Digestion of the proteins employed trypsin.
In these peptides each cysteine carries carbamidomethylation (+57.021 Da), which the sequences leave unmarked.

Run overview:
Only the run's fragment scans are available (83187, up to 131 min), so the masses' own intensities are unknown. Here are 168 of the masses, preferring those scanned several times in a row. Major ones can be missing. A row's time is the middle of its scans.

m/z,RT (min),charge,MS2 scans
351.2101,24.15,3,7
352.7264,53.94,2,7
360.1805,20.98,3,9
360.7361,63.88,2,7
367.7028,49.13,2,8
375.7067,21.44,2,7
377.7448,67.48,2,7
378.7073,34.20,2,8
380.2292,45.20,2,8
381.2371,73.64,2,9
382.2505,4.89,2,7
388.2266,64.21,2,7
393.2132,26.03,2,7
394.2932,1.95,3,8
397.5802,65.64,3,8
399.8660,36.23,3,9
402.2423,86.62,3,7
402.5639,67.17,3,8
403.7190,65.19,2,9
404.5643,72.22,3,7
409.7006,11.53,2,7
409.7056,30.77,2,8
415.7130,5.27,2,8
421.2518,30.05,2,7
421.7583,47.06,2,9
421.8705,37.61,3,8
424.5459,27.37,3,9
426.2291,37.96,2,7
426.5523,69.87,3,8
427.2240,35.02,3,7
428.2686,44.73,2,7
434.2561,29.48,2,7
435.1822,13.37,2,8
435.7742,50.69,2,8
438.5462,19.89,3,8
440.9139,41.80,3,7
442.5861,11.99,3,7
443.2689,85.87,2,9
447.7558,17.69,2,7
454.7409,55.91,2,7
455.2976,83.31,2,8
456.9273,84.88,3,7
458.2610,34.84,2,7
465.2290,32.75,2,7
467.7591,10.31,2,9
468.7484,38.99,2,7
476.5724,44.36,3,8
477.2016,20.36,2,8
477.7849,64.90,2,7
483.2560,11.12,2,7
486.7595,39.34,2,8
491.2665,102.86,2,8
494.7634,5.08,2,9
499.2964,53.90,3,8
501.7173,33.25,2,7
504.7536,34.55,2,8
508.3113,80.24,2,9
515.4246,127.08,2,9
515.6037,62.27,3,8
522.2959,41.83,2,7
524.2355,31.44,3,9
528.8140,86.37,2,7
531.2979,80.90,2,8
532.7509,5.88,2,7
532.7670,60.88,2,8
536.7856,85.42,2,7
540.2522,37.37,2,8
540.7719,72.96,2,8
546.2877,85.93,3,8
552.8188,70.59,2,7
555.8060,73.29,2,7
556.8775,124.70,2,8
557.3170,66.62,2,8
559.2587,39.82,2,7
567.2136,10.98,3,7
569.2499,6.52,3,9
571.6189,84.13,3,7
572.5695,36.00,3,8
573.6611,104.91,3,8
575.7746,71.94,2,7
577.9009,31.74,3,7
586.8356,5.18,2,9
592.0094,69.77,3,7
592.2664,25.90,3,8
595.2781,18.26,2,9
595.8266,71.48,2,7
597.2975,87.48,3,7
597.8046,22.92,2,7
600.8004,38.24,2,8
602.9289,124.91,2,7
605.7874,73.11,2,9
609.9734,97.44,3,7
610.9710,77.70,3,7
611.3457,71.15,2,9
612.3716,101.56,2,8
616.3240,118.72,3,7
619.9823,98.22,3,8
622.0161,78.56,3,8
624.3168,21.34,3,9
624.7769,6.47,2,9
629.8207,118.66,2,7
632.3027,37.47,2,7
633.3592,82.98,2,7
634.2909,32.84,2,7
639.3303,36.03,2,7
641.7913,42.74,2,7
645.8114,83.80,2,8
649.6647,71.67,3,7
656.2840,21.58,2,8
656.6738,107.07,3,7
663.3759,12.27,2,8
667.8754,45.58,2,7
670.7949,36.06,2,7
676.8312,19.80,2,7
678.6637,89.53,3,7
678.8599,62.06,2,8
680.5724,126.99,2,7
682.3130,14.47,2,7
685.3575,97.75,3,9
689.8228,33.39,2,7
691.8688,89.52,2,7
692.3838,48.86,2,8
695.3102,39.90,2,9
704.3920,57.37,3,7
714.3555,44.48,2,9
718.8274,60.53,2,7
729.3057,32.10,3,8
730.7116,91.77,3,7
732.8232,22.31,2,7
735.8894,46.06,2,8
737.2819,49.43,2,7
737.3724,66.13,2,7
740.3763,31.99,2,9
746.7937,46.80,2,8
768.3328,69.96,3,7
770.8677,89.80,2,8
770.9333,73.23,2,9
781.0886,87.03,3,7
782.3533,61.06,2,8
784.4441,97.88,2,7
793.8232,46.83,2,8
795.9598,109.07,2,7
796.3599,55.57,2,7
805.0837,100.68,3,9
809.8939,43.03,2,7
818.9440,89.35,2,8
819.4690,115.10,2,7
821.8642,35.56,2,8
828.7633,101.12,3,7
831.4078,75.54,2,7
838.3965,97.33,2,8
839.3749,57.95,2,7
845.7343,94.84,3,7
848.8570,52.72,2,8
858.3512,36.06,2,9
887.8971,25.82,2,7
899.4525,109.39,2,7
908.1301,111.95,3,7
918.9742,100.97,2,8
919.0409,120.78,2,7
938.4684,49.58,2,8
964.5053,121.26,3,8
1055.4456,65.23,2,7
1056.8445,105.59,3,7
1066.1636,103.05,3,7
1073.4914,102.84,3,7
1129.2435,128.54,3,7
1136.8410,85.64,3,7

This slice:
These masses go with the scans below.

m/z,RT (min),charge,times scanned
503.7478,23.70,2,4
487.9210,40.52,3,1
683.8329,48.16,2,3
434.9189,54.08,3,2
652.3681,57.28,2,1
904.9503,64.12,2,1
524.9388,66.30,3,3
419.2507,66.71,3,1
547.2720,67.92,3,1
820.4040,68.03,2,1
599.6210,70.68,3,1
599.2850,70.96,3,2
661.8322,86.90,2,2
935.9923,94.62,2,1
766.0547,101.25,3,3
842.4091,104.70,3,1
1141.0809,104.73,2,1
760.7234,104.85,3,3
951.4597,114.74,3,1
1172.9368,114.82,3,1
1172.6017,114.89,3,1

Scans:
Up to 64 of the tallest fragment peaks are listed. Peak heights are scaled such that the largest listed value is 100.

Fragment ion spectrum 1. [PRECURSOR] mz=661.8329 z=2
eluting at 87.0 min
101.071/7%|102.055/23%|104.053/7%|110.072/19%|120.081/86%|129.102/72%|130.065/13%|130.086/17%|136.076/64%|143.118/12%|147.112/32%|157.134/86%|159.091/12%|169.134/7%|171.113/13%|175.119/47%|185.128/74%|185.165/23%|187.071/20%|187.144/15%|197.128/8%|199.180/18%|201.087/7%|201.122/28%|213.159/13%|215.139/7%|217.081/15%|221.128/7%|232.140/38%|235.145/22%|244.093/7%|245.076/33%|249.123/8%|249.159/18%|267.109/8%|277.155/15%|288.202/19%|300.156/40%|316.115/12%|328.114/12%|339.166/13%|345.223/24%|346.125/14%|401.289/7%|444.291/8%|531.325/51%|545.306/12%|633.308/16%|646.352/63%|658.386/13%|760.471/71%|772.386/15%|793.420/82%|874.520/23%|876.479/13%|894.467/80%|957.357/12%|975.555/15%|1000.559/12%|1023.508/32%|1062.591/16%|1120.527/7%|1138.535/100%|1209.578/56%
Annotation: y1 +R 175.119 | y2 +G 232.140 | y3 +L 345.223 | y4 +V 444.291 | y5 +S 531.325 | y6 +D 646.352 | y7 +F 793.420 | y8 +T 894.467 | y9 +E 1023.508 | y10 +D 1138.535 | y11 +A 1209.578 | b2 +IA 185.128 | b3 +D 300.156 | y10-H2O 1120.527 | a2 157.134 | internal LG-CO 143.118 | internal LG 171.113 | internal VL-CO 185.165 | internal AD 187.071 | internal VL 213.159 | internal DE-CO 217.081 | internal TF-CO 221.128 | internal DE 245.076 | internal TF 249.123 | internal ADE 316.115 | internal DET-H2O 328.114 | internal DET 346.125 | immonium E 102.055 | immonium F 120.081
Call: IADETFDSVLGR
Confidence: 99%
Also possible: n/a

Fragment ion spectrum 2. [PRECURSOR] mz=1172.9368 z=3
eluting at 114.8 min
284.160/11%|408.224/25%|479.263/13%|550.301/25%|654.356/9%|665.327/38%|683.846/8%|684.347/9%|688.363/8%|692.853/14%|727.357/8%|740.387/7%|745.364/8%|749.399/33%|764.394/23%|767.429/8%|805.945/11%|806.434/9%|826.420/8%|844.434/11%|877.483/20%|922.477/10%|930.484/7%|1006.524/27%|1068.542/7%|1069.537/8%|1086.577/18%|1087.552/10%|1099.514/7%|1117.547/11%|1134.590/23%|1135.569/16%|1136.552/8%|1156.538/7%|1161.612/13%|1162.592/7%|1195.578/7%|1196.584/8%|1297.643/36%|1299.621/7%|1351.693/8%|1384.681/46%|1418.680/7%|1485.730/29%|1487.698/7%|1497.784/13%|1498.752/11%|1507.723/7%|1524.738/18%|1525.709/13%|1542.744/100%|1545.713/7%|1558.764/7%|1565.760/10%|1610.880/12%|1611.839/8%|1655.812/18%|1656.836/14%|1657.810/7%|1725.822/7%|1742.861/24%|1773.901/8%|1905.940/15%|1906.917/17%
Annotation: y4 408.224 | y5 +A 479.263 | y6 +A 550.301 | y7 +D 665.327 | y8 +V 764.394 | y9 +L 877.483 | y10 +E 1006.524 | y11 +Q 1134.590 | y12 +Y 1297.643 | y14 +TS 1485.730 | y15 +G 1542.744 | y16 +I 1655.812 | y17 +S 1742.861 | y18 +Y 1905.940 | b8 745.364 | b9 +V 844.434 | b11 +KN 1086.577 | b14 +PSN 1384.681 | b14++ 692.853 | b15 +I 1497.784 | b15++ 749.399 | b16 +L 1610.880 | b16++ 805.945 | b32++ 1611.839 | y11-NH3 1117.547 | y15-H2O 1524.738 | y15-NH3 1525.709 | y17-NH3 1725.822 | y29-H2O++ 1498.752 | b3-H2O 284.160 | b8-H2O 727.357 | b9-H2O 826.420 | b11-NH3 1069.537 | b14-H2O++ 683.846 | b14-NH3++ 684.347 | b15-H2O++ 740.387 | b18-NH3++ 922.477 | internal PSNILY 688.363
Call: ISTVTGDAVKNPSNILYSIGTSYQELVDAAGGFK with an M+1 precursor
Confidence: 99%
Also possible: n/a

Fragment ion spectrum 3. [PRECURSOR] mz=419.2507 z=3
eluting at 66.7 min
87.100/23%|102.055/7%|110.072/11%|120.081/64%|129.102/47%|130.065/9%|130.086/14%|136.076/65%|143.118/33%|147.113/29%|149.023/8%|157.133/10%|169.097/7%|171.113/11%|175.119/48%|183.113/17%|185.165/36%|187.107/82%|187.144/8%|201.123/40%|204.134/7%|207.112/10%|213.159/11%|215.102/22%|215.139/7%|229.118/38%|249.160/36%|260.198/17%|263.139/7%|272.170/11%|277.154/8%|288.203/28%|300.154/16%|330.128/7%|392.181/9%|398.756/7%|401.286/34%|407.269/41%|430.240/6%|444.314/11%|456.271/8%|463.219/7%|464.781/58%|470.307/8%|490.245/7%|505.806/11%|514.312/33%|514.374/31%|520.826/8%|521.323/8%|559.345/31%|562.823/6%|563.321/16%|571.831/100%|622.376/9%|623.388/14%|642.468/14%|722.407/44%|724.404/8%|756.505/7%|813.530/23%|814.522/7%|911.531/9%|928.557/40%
Annotation: y1 +R 175.119 | y2 +L 288.203 | y3 +I 401.286 | y4 +L 514.374 | y5 +K 642.468 | y6 +N 756.505 | y7 +G 813.530 | y7++ 407.269 | y8 +D 928.557 | y8++ 464.781 | y9++ +V 514.312 | y10++ +D 571.831 | b2 +ID 229.118 | y7-NH3++ 398.756 | y8-NH3 911.531 | y8-NH3++ 456.271 | y9-NH3++ 505.806 | y10-H2O++ 562.823 | y10-NH3++ 563.321 | a2 201.123 | internal DV-CO 187.107 | internal DV 215.102 | internal DVD 330.128
Call: IDVDGNKLILR
Confidence: 99%
Also possible: n/a

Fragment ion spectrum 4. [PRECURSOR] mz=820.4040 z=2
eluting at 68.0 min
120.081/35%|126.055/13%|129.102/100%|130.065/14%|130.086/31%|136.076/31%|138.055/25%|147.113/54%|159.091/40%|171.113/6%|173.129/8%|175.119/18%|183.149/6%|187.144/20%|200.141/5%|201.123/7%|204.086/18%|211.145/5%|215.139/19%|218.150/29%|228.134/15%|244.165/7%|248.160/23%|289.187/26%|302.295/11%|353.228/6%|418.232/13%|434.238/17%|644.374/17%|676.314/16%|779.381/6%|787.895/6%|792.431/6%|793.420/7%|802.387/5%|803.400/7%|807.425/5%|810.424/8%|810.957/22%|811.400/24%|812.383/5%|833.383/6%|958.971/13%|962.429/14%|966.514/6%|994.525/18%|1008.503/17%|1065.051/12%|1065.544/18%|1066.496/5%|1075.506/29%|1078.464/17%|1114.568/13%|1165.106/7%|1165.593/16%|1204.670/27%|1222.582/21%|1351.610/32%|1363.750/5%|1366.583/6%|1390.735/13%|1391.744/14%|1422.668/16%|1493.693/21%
Annotation: y1 +K 147.113 | y2 +A 218.150 | y3 +A 289.187 | y4 +E 418.232 | y7 +ELF 807.425 | b2 +LT 215.139 | b7 833.383 | b8 +E 962.429 | b9 +L 1075.506 | b10 +F 1222.582 | b11 +E 1351.610 | b11++ 676.314 | b12 +A 1422.668 | b13 +A 1493.693 | y1-H2O 129.102 | y1-NH3 130.086 | y2-H2O 200.141 | y2-NH3 201.123 | a2 187.144 | parent-H2O++ 811.400 | immonium F 120.081
Call: LTSMREDELFEAAK
Confidence: 99%
Also possible: n/a

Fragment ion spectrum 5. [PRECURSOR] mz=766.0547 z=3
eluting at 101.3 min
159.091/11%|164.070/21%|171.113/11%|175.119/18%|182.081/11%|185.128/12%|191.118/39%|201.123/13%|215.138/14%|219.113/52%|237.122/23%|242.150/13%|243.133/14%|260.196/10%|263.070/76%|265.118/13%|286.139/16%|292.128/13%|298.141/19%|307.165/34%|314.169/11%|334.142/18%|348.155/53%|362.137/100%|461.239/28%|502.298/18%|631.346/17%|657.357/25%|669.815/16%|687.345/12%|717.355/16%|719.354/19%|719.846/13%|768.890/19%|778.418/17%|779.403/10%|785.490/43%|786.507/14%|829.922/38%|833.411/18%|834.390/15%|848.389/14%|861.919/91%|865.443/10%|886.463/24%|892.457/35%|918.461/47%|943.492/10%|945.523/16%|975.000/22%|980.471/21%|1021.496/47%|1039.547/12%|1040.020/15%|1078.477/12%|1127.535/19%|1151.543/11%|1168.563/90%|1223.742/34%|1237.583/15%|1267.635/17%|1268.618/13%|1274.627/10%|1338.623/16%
Annotation: y1 +R 175.119 | y10 1237.583 | y11 +T 1338.623 | y11++ 669.815 | y12++ +V 719.354 | y13++ +V 768.890 | y14++ +E 833.411 | y15++ +G 861.919 | y16++ +L 918.461 | y17++ +L 975.000 | b2 +FA 219.113 | b3 +E 348.155 | b4 +L 461.239 | b6 +LG 631.346 | y11-CH4SO 1274.627 | y15-CH4SO++ 829.922 | y16-CH4SO++ 886.463 | a2 191.118 | internal GEV 286.139 | internal AEL 314.169
Call: FAELLGEVVTDSTEKNLQM(+15.99)R
Confidence: 99%
Also possible: n/a

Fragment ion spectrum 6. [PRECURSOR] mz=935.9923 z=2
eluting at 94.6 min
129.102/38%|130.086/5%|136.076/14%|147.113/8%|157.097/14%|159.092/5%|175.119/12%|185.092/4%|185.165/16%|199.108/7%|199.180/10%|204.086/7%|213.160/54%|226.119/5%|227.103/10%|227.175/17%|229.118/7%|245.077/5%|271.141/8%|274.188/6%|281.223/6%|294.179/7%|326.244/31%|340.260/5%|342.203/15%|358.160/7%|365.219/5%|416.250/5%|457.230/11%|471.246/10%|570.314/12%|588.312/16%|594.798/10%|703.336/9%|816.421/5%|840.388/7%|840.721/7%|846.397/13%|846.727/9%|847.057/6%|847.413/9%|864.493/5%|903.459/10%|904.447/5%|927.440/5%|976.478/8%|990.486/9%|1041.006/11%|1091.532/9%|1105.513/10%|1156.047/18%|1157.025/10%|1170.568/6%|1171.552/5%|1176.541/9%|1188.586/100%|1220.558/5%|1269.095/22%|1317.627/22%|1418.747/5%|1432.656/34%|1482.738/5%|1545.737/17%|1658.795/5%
Annotation: y1 +R 175.119 | y2 +V 274.188 | y5 +ANE 588.312 | y6 +D 703.336 | y7 +L 816.421 | y8 +S 903.459 | y9 +S 990.486 | y10 +T 1091.532 | y11 +P 1188.586 | y11++ 594.798 | y12 +E 1317.627 | y13 +D 1432.656 | y14 +L 1545.737 | b2 +VL 213.160 | b3 +I 326.244 | y11-H2O 1170.568 | y11-NH3 1171.552 | a2 185.165 | internal PT 199.108 | internal LI-CO 199.180 | internal EP 227.103 | internal LI 227.175 | internal LD 229.118 | internal DE 245.077 | internal LIL 340.260 | internal ILD 342.203 | internal LDE 358.160 | internal ILDE 471.246
Call: VLILDEPTSSLDANEVR
Confidence: 99%
Also possible: n/a

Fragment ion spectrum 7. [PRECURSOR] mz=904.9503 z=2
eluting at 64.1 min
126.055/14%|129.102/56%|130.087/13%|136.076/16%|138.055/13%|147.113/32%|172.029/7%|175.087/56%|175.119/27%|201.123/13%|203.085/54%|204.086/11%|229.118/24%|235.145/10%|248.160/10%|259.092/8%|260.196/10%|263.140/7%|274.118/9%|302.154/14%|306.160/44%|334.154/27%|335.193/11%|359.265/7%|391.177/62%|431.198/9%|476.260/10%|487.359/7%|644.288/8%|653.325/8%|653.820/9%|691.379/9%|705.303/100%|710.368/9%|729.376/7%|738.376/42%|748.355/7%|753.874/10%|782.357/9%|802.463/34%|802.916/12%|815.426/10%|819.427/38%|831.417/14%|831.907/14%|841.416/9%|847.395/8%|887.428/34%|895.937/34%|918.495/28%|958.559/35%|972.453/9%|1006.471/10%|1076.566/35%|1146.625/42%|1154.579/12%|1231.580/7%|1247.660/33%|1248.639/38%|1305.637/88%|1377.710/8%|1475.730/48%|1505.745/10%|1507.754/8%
Annotation: y1 +K 147.113 | y2 +T 248.160 | y3 +S 335.193 | y6 +NKN 691.379 | y8 +GA 819.427 | y9 +V 918.495 | y11 +GT 1076.566 | y13 +GD 1248.639 | y14 +G 1305.637 | y14++ 653.325 | y16 +GL 1475.730 | y16++ 738.376 | y17++ +W 831.417 | b2 +FW 334.154 | b3 +G 391.177 | b17++ 831.907 | y1-H2O 129.102 | y1-NH3 130.087 | y13-NH3 1231.580 | y16-H2O++ 729.376 | b10-H2O 972.453 | a2 306.160 | parent-H2O++ 895.937 | internal TV 201.123
Call: FWGLGGDGTVGANKNSTK
Confidence: 99%
Also possible: n/a

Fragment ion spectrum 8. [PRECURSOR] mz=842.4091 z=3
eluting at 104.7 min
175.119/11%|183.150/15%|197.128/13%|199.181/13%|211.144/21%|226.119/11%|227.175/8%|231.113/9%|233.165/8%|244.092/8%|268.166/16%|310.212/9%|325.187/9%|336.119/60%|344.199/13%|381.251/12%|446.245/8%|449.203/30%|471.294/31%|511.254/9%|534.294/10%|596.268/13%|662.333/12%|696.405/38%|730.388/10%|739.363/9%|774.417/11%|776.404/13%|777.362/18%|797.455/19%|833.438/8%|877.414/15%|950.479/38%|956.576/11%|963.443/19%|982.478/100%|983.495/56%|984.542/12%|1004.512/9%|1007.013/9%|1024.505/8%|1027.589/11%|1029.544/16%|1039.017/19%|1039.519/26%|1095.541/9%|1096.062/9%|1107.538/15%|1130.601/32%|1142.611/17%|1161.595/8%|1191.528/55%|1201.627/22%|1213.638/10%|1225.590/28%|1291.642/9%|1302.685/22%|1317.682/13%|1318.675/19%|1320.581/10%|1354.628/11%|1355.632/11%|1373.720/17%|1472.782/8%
Annotation: y1 +R 175.119 | y10 1225.590 | y11 +E 1354.628 | y15++ 877.414 | y17++ +PI 982.478 | y18++ +L 1039.017 | b3 +DGY 336.119 | b4 +L 449.203 | y10-CH4SO 1161.595 | y17-CH4SO++ 950.479 | y18-CH4SO++ 1007.013 | internal PIN 325.187 | internal PINDA 511.254 | y18++ M+1 1039.519 | y11 M+1 1355.632
Call: DGYLLPINDAVEPYKDDVVM(+15.99)SR
Confidence: 90%
Also possible: n/a

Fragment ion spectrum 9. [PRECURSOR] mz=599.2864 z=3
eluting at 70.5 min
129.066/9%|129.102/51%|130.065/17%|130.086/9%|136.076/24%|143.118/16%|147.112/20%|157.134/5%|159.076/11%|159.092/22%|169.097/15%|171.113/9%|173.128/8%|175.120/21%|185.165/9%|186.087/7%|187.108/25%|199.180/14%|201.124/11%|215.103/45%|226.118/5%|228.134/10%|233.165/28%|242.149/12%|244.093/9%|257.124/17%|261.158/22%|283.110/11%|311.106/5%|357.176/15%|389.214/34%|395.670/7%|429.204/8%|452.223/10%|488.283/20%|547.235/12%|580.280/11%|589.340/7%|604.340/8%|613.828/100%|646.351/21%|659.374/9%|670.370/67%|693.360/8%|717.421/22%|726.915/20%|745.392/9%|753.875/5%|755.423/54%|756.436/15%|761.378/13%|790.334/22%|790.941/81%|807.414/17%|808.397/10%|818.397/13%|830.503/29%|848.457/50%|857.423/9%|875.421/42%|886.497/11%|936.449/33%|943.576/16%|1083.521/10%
Annotation: y1 +K 147.112 | y2 +N 261.158 | y4 +GA 389.214 | y5 +V 488.283 | y7 +GT 646.351 | y8 +D 761.378 | y9 +G 818.397 | y10 +G 875.421 | y1-H2O 129.102 | y1-NH3 130.086 | y10-H2O++ 429.204 | b4-H2O 547.235 | b6-H2O 790.334 | b6-H2O++ 395.670 | internal GLG 228.134 | immonium W 159.092
Call: ECKFWGLGGDGTVGANK
Confidence: 99%
Also possible: n/a

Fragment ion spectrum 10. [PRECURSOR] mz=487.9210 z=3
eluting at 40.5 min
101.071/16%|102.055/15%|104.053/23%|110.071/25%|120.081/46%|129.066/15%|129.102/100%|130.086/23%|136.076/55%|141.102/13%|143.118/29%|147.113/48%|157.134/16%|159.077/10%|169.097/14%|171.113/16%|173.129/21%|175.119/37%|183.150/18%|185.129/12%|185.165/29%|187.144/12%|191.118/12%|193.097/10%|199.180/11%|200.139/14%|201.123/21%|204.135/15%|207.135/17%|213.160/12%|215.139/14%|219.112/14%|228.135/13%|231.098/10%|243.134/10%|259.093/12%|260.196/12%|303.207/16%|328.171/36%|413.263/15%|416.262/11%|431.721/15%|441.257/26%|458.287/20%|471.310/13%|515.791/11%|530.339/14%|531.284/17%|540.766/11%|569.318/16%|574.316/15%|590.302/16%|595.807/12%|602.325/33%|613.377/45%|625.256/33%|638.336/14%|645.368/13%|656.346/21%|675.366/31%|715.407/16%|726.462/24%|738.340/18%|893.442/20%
Annotation: y1 +K 147.113 | y3 +GV 303.207 | y6 +DGV 574.316 | y7 +T 675.366 | y9 +SM 893.442 | b3 +RGN 328.171 | b4 +I 441.257 | b5 +Q 569.318 | b6 +S 656.346 | y1-H2O 129.102 | y1-NH3 130.086 | b6-H2O 638.336 | a4 413.263 | immonium Q 101.071 | immonium M 104.053
Call: RGNIQSMTDGVGVK
Confidence: 99%
Also possible: n/a
Probable co-eluting peptide: DTGHDVIIGVRPGK, 3+, precursor 488.60. Ions: y2 204.135 | y6 613.377 | b6 625.256 | y7 726.462 | b7 738.340

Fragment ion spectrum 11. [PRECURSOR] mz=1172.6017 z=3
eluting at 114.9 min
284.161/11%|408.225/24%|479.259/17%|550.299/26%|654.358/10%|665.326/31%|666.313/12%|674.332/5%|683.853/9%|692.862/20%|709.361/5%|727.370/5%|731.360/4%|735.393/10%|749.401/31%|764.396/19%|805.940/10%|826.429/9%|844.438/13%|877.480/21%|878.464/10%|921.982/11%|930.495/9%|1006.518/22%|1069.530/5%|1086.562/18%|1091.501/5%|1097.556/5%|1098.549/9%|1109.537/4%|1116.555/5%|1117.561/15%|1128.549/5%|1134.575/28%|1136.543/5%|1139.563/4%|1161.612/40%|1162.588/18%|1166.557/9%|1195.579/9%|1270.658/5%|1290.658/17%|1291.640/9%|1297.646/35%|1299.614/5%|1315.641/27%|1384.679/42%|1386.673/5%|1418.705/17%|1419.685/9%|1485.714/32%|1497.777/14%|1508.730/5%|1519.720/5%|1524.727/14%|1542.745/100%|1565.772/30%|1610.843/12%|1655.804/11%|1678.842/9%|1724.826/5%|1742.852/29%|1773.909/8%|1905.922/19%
Annotation: y4 408.225 | y5 +A 479.259 | y6 +A 550.299 | y7 +D 665.326 | y8 +V 764.396 | y9 +L 877.480 | y10 +E 1006.518 | y11 +Q 1134.575 | y12 +Y 1297.646 | y14 +TS 1485.714 | y15 +G 1542.745 | y16 +I 1655.804 | y17 +S 1742.852 | y18 +Y 1905.922 | b7 674.332 | b9 +AV 844.438 | b11 +KN 1086.562 | b13 +PS 1270.658 | b14 +N 1384.679 | b14++ 692.862 | b15 +I 1497.777 | b15++ 749.401 | b16 +L 1610.843 | b16++ 805.940 | b17 +Y 1773.909 | y11-H2O 1116.555 | y11-NH3 1117.561 | y15-H2O 1524.727 | y17-H2O 1724.826 | b3-H2O 284.161 | b8-H2O 727.370 | b9-H2O 826.429 | b14-H2O++ 683.853 | b17-H2O++ 878.464 | b18-H2O++ 921.982
Call: ISTVTGDAVKNPSNILYSIGTSYQELVDAAGGFK
Confidence: 99%
Also possible: n/a

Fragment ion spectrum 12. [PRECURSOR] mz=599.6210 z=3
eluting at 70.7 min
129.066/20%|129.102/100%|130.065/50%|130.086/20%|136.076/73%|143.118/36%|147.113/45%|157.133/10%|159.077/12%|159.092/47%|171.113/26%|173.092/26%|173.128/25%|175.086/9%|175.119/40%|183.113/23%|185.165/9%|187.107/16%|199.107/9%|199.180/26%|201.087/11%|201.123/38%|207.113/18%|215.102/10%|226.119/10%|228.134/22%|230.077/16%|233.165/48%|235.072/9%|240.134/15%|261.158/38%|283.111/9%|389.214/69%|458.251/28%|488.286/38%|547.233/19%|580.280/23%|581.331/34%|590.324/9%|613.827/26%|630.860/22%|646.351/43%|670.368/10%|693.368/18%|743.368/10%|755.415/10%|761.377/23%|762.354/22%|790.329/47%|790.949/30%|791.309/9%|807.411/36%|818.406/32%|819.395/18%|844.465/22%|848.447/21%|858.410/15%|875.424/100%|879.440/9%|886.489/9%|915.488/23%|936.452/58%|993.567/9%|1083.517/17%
Annotation: y1 +K 147.113 | y2 +N 261.158 | y4 +GA 389.214 | y5 +V 488.286 | y7 +GT 646.351 | y8 +D 761.377 | y9 +G 818.406 | y10 +G 875.424 | y1-H2O 129.102 | y1-NH3 130.086 | y8-H2O 743.368 | b4-H2O 547.233 | b6-H2O 790.329 | b6-NH3 791.309 | internal GLG 228.134 | internal GGD 230.077 | immonium W 159.092
Call: ECKFWGLGGDGTVGANK with an M+1 precursor
Confidence: 99%
Also possible: n/a

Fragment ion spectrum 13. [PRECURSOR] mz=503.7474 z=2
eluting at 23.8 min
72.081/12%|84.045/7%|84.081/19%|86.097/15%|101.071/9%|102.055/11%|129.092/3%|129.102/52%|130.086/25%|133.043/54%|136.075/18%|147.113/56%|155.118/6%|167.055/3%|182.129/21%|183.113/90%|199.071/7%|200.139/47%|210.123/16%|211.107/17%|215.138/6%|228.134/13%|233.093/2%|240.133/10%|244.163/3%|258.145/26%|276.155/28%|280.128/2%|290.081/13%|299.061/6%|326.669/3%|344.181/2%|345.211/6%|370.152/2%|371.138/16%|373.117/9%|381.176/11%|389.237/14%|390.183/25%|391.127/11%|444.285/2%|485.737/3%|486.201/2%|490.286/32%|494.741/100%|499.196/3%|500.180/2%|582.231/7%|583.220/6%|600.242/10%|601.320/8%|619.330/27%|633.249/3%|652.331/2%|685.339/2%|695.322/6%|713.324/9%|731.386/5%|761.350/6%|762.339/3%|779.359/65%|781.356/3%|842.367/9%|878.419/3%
Annotation: y1 +K 147.113 | y2 +E 276.155 | y3 +L 389.237 | y4 +T 490.286 | y5 +E 619.330 | y6 +C 779.359 | y6++ 390.183 | y7 +V 878.419 | b2 +QV 228.134 | y1-H2O 129.102 | y1-NH3 130.086 | y2-H2O 258.145 | y5-H2O 601.320 | y6-H2O 761.350 | y6-NH3 762.339 | y6-H2O++ 381.176 | b2-H2O 210.123 | b2-NH3 211.107 | b3-H2O 370.152 | b3-NH3 371.138 | b4-H2O 499.196 | b4-NH3 500.180 | b5-H2O 600.242 | b6-H2O 713.324 | b7-H2O 842.367 | a1 101.071 | a2 200.139 | parent-H2O++ 494.741 | internal TL 215.138 | internal CE 290.081 | internal ETL 344.181 | internal CET-H2O 373.117 | internal CET 391.127 | immonium V 72.081 | immonium E-H2O 84.045 | immonium K-NH3 84.081 | immonium L/I 86.097 | immonium E 102.055 | immonium C(cam) 133.043
Call: QVCETLEK
Confidence: 99%
Also possible: n/a

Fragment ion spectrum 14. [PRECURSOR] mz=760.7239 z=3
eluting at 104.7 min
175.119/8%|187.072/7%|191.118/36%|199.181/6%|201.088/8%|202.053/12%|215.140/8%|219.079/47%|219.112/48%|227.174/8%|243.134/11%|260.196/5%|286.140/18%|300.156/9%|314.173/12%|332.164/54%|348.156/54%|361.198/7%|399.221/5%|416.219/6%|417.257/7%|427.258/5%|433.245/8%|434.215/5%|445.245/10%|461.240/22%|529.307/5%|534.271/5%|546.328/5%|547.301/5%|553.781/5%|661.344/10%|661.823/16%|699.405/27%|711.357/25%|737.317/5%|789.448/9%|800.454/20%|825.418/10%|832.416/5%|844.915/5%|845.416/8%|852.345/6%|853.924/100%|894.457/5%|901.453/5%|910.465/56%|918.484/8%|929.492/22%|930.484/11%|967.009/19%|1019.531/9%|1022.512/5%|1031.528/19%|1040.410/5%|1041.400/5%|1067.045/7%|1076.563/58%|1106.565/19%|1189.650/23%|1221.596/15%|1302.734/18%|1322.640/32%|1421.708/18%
Compared with scan 5, this peptide measures about 15.99 Da lighter. Shared peaks include scan 5's b2, b3, b4 and y1. Shifted by that mass, divided by the ion's charge: scan 5's y10 to 1221.596, y11 to 1322.640, y11++ to 661.823, y12++ to 711.357, y14++ to 825.418.
Annotation: y1 +R 175.119 | y3 +QM 434.215 | y4 +L 547.301 | y5 +N 661.344 | y6 +K 789.448 | y7 +E 918.484 | y8 +T 1019.531 | y9 +S 1106.565 | y9++ 553.781 | y10 +D 1221.596 | y11 +T 1322.640 | y11++ 661.823 | y12 +V 1421.708 | y12++ 711.357 | y14++ +EV 825.418 | y15++ +G 853.924 | y16++ +L 910.465 | y17++ +L 967.009 | y18++ +E 1031.528 | y19++ +A 1067.045 | b2 +FA 219.112 | b3 +E 348.156 | b4 +L 461.240 | y7-NH3 901.453 | y15-H2O++ 844.915 | y15-NH3++ 845.416 | a2 191.118 | a4 433.245 | internal GE 187.072 | internal LL-CO 199.181 | internal AE 201.088 | internal EL-CO 215.140 | internal LL 227.174 | internal EL 243.134 | internal GEV 286.140 | internal LGE 300.156 | internal AEL 314.173 | internal AELL 427.258
Call: FAELLGEVVTDSTEKNLQMR
Confidence: 99%
Also possible: n/a

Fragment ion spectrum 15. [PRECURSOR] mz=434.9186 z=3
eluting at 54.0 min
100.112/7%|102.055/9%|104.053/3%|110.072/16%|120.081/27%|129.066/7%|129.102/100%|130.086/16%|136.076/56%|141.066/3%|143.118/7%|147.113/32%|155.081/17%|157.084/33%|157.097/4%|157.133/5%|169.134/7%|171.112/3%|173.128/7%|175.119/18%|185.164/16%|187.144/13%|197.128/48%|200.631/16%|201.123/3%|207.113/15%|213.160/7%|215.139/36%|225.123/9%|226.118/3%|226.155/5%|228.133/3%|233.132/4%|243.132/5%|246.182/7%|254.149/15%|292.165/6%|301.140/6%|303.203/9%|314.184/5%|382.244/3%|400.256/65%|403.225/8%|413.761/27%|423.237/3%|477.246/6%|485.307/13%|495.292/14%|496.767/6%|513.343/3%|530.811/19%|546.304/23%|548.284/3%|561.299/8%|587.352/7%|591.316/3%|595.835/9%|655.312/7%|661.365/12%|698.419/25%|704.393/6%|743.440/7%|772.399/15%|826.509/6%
Annotation: y1 +K 147.113 | y2 +V 246.182 | y3 +G 303.203 | y4 +P 400.256 | y4++ 200.631 | y5 +I 513.343 | y7 +GQ 698.419 | y8 +K 826.509 | y8++ 413.761 | y9++ +Y 495.292 | y10++ +A 530.811 | y11++ +L 587.352 | b2 +EL 243.132 | y1-H2O 129.102 | y1-NH3 130.086 | y4-H2O 382.244 | b2-H2O 225.123 | b7-H2O 772.399 | a1 102.055 | a2 215.139 | internal PG 155.081 | internal GV 157.097 | internal PGV 254.149 | internal YK 292.165 | internal KGQ 314.184 | internal YKGQ 477.246 | immonium Y 136.076
Call: ELAYKGQIPGVK
Confidence: 99%
Also possible: n/a

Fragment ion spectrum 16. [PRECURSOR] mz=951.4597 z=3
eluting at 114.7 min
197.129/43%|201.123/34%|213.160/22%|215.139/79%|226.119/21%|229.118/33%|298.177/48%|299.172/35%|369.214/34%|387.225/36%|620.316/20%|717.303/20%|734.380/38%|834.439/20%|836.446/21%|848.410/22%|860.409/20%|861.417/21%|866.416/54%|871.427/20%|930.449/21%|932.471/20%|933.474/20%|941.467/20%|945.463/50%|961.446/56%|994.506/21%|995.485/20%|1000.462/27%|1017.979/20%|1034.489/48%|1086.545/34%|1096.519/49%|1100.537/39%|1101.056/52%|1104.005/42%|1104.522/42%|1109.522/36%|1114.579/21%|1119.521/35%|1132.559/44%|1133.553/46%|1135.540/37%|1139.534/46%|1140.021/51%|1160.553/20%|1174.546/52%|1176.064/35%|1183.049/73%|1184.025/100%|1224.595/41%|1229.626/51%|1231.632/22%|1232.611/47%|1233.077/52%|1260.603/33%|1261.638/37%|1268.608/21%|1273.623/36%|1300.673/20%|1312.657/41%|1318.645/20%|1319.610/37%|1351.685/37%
Annotation: -
Call: no confident match

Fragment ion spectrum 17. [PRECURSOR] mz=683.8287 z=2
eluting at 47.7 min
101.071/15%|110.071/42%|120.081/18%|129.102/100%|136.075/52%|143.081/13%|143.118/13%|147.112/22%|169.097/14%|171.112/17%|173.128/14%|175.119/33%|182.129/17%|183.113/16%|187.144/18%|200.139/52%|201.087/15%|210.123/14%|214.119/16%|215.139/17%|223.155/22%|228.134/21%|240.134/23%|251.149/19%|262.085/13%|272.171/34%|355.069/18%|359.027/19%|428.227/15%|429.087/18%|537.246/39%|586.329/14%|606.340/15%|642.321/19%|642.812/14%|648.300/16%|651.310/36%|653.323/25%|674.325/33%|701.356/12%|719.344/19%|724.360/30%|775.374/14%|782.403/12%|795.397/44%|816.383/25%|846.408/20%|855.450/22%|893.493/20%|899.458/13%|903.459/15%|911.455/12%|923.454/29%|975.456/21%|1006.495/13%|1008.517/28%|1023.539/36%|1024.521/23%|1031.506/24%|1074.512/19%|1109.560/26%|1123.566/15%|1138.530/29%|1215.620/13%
Annotation: y1 +R 175.119 | y2 +P 272.171 | y6 775.374 | y7 +A 846.408 | y8 +E 975.456 | y9 +Y 1138.530 | b2 +QV 228.134 | y8-CH4SO 911.455 | b2-H2O 210.123 | a1 101.071 | a2 200.139 | parent-H2O++ 674.325 | immonium Y 136.075
Call: QVYEANM(+15.99)ELPR with an M+1 precursor
Confidence: 99%
Also possible: n/a

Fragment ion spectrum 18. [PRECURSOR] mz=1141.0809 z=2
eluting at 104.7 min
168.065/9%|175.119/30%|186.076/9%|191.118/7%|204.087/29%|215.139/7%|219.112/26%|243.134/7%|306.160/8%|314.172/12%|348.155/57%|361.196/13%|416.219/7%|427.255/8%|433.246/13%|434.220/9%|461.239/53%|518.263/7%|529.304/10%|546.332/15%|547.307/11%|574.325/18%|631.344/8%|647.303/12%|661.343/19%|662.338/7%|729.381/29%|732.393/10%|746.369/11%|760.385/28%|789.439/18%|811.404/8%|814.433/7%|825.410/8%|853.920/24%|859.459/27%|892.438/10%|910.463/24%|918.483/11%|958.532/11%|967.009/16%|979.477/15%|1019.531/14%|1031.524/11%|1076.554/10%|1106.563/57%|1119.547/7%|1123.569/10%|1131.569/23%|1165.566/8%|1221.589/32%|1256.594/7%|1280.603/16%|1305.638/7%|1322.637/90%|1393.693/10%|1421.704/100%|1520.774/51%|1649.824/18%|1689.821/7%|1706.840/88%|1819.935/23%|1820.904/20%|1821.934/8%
Annotation: y1 +R 175.119 | y2 +M 306.160 | y3 +Q 434.220 | y4 +L 547.307 | y5 +N 661.343 | y6 +K 789.439 | y7 +E 918.483 | y8 +T 1019.531 | y9 +S 1106.563 | y10 +D 1221.589 | y11 +T 1322.637 | y12 +V 1421.704 | y13 +V 1520.774 | y14 +E 1649.824 | y14++ 825.410 | y15 +G 1706.840 | y15++ 853.920 | y16 +L 1819.935 | y16++ 910.463 | y17++ +L 967.009 | y18++ +E 1031.524 | b2 +FA 219.112 | b3 +E 348.155 | b4 +L 461.239 | b5 +L 574.325 | b6 +G 631.344 | b7 +E 760.385 | b8 +V 859.459 | b9 +V 958.532 | y15-NH3 1689.821 | a2 191.118 | a4 433.246 | a5 546.332 | a7 732.393 | parent-H2O++ 1131.569 | internal EL-CO 215.139 | internal EL 243.134 | internal AEL 314.172 | internal AELL 427.255
Call: FAELLGEVVTDSTEKNLQMR with an M+1 precursor
Confidence: 99%
Also possible: n/a

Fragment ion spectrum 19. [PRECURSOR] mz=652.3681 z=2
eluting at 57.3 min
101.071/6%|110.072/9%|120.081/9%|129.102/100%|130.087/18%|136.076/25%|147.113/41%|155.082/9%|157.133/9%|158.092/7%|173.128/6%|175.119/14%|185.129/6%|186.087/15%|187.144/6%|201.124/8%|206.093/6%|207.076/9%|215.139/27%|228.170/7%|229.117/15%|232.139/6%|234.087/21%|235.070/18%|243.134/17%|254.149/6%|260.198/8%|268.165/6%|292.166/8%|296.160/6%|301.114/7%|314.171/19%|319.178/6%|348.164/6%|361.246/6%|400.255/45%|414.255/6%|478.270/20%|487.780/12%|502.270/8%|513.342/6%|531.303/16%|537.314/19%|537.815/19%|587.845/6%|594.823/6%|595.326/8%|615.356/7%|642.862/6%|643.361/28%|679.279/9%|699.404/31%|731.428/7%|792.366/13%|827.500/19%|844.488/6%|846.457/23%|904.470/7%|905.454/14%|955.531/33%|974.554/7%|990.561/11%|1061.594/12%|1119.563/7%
Against scan 15, this peptide measures about 0.99 Da heavier. The peaks in common include that scan's b2, y1, y4 and y5. Moved by the same mass, divided by the ion's charge: that scan's y7 to 699.404, y8 to 827.500, y8++ to 414.255, y10++ to 531.303, y11++ to 587.845.
Annotation: y1 +K 147.113 | y4 +PGV 400.255 | y5 +I 513.342 | y7 +GQ(+0.98) 699.404 | y8 +K 827.500 | y8++ 414.255 | y9 +Y 990.561 | y10 +A 1061.594 | y10++ 531.303 | y11++ +L 587.845 | b2 +EL 243.134 | b3 +A 314.171 | b8 904.470 | y1-H2O 129.102 | y1-NH3 130.087 | y2-H2O 228.170 | b3-H2O 296.160 | a2 215.139 | parent-H2O++ 643.361 | internal PGV 254.149 | internal IPG 268.165 | immonium Y 136.076
Call: ELAYKGQ(+0.98)IPGVK
Confidence: 95%
Also possible: n/a

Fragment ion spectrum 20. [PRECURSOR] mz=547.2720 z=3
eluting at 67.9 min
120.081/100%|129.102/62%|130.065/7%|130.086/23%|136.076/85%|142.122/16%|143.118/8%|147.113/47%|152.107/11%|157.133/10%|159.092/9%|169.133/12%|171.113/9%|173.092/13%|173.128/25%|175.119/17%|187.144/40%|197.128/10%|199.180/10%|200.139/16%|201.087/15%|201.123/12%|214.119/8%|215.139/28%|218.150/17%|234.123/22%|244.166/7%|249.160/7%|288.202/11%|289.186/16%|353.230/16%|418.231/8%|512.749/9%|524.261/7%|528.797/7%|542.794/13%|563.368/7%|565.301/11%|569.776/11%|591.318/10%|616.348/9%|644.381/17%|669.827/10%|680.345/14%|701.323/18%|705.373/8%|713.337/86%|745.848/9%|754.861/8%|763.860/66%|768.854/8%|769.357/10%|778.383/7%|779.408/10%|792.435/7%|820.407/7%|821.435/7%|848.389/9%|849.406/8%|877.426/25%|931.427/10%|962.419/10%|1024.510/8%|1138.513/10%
The same neutral mass as scan 4, at another charge and at about the same time. Shared peaks include scan 4's b2, b8, y1, y2, y3 and y4.
Annotation: y1 +K 147.113 | y2 +A 218.150 | y3 +A 289.186 | y4 +E 418.231 | y5 +F 565.301 | y11++ 669.827 | y12++ +S 713.337 | y13++ +T 763.860 | b2 +LT 215.139 | b8 962.419 | y1-H2O 129.102 | y1-NH3 130.086 | y2-H2O 200.139 | y2-NH3 201.123 | y13-H2O++ 754.861 | b2-H2O 197.128 | b6-NH3 701.323 | a2 187.144 | parent++ 820.407 | internal EA-CO 173.092 | internal EA 201.087 | immonium F 120.081
Call: LTSMREDELFEAAK
Confidence: 99%
Also possible: n/a

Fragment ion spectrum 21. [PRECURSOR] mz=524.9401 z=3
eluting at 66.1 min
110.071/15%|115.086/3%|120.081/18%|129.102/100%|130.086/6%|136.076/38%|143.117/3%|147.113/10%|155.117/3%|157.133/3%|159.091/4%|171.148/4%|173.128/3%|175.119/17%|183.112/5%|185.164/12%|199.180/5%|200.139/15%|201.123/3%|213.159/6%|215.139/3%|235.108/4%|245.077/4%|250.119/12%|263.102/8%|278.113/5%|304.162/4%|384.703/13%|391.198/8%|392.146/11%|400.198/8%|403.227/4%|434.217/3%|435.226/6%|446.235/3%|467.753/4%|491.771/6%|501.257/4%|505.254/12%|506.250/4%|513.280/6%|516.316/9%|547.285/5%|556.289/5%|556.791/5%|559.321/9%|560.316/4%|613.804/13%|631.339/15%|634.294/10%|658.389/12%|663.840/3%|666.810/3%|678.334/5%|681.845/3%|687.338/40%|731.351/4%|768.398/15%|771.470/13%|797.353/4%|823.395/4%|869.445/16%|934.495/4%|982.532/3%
Annotation: y1 +R 175.119 | y2 +E 304.162 | y3 +V 403.227 | y4 +L 516.316 | y5 +D 631.339 | y6 +H 768.398 | y6++ 384.703 | y7 +T 869.445 | y7++ 435.226 | y8 +L 982.532 | y8++ 491.771 | y9++ +E 556.289 | y10++ +D 613.804 | y11++ +F 687.338 | y12+++ +K 501.257 | b2 +AK 200.139 | y9-H2O++ 547.285 | y11-H2O++ 678.334 | b2-NH3 183.112 | internal KFD 391.198 | internal FDE 392.146 | immonium H 110.071 | immonium F 120.081 | y9++ M+1 556.791
Call: AKFDELTHDLVER
Confidence: 99%
Also possible: n/a
Probable co-eluting peptide: VYHLPYYEACVR, 3+, precursor 523.92. Ions: b3 400.198 | y3 434.217 | y4 505.254 | b4 513.280 | y5 634.294

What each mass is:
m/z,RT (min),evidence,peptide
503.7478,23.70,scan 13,QVCETLEK
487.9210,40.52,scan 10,RGNIQSMTDGVGVK
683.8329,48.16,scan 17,QVYEANM(+15.99)ELPR with an M+1 precursor
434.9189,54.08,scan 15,ELAYKGQIPGVK
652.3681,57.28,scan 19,ELAYKGQ(+0.98)IPGVK
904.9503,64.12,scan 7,FWGLGGDGTVGANKNSTK
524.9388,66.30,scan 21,AKFDELTHDLVER
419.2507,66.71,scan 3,IDVDGNKLILR
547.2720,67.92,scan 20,LTSMREDELFEAAK
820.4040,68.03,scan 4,LTSMREDELFEAAK
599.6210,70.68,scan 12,ECKFWGLGGDGTVGANK with an M+1 precursor
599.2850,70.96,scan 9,ECKFWGLGGDGTVGANK
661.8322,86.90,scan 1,IADETFDSVLGR
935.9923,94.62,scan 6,VLILDEPTSSLDANEVR
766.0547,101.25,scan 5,FAELLGEVVTDSTEKNLQM(+15.99)R
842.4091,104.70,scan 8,DGYLLPINDAVEPYKDDVVM(+15.99)SR
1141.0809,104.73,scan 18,FAELLGEVVTDSTEKNLQMR with an M+1 precursor
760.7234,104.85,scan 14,FAELLGEVVTDSTEKNLQMR
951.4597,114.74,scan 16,unlabelled
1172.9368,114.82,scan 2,ISTVTGDAVKNPSNILYSIGTSYQELVDAAGGFK with an M+1 precursor
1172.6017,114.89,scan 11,ISTVTGDAVKNPSNILYSIGTSYQELVDAAGGFK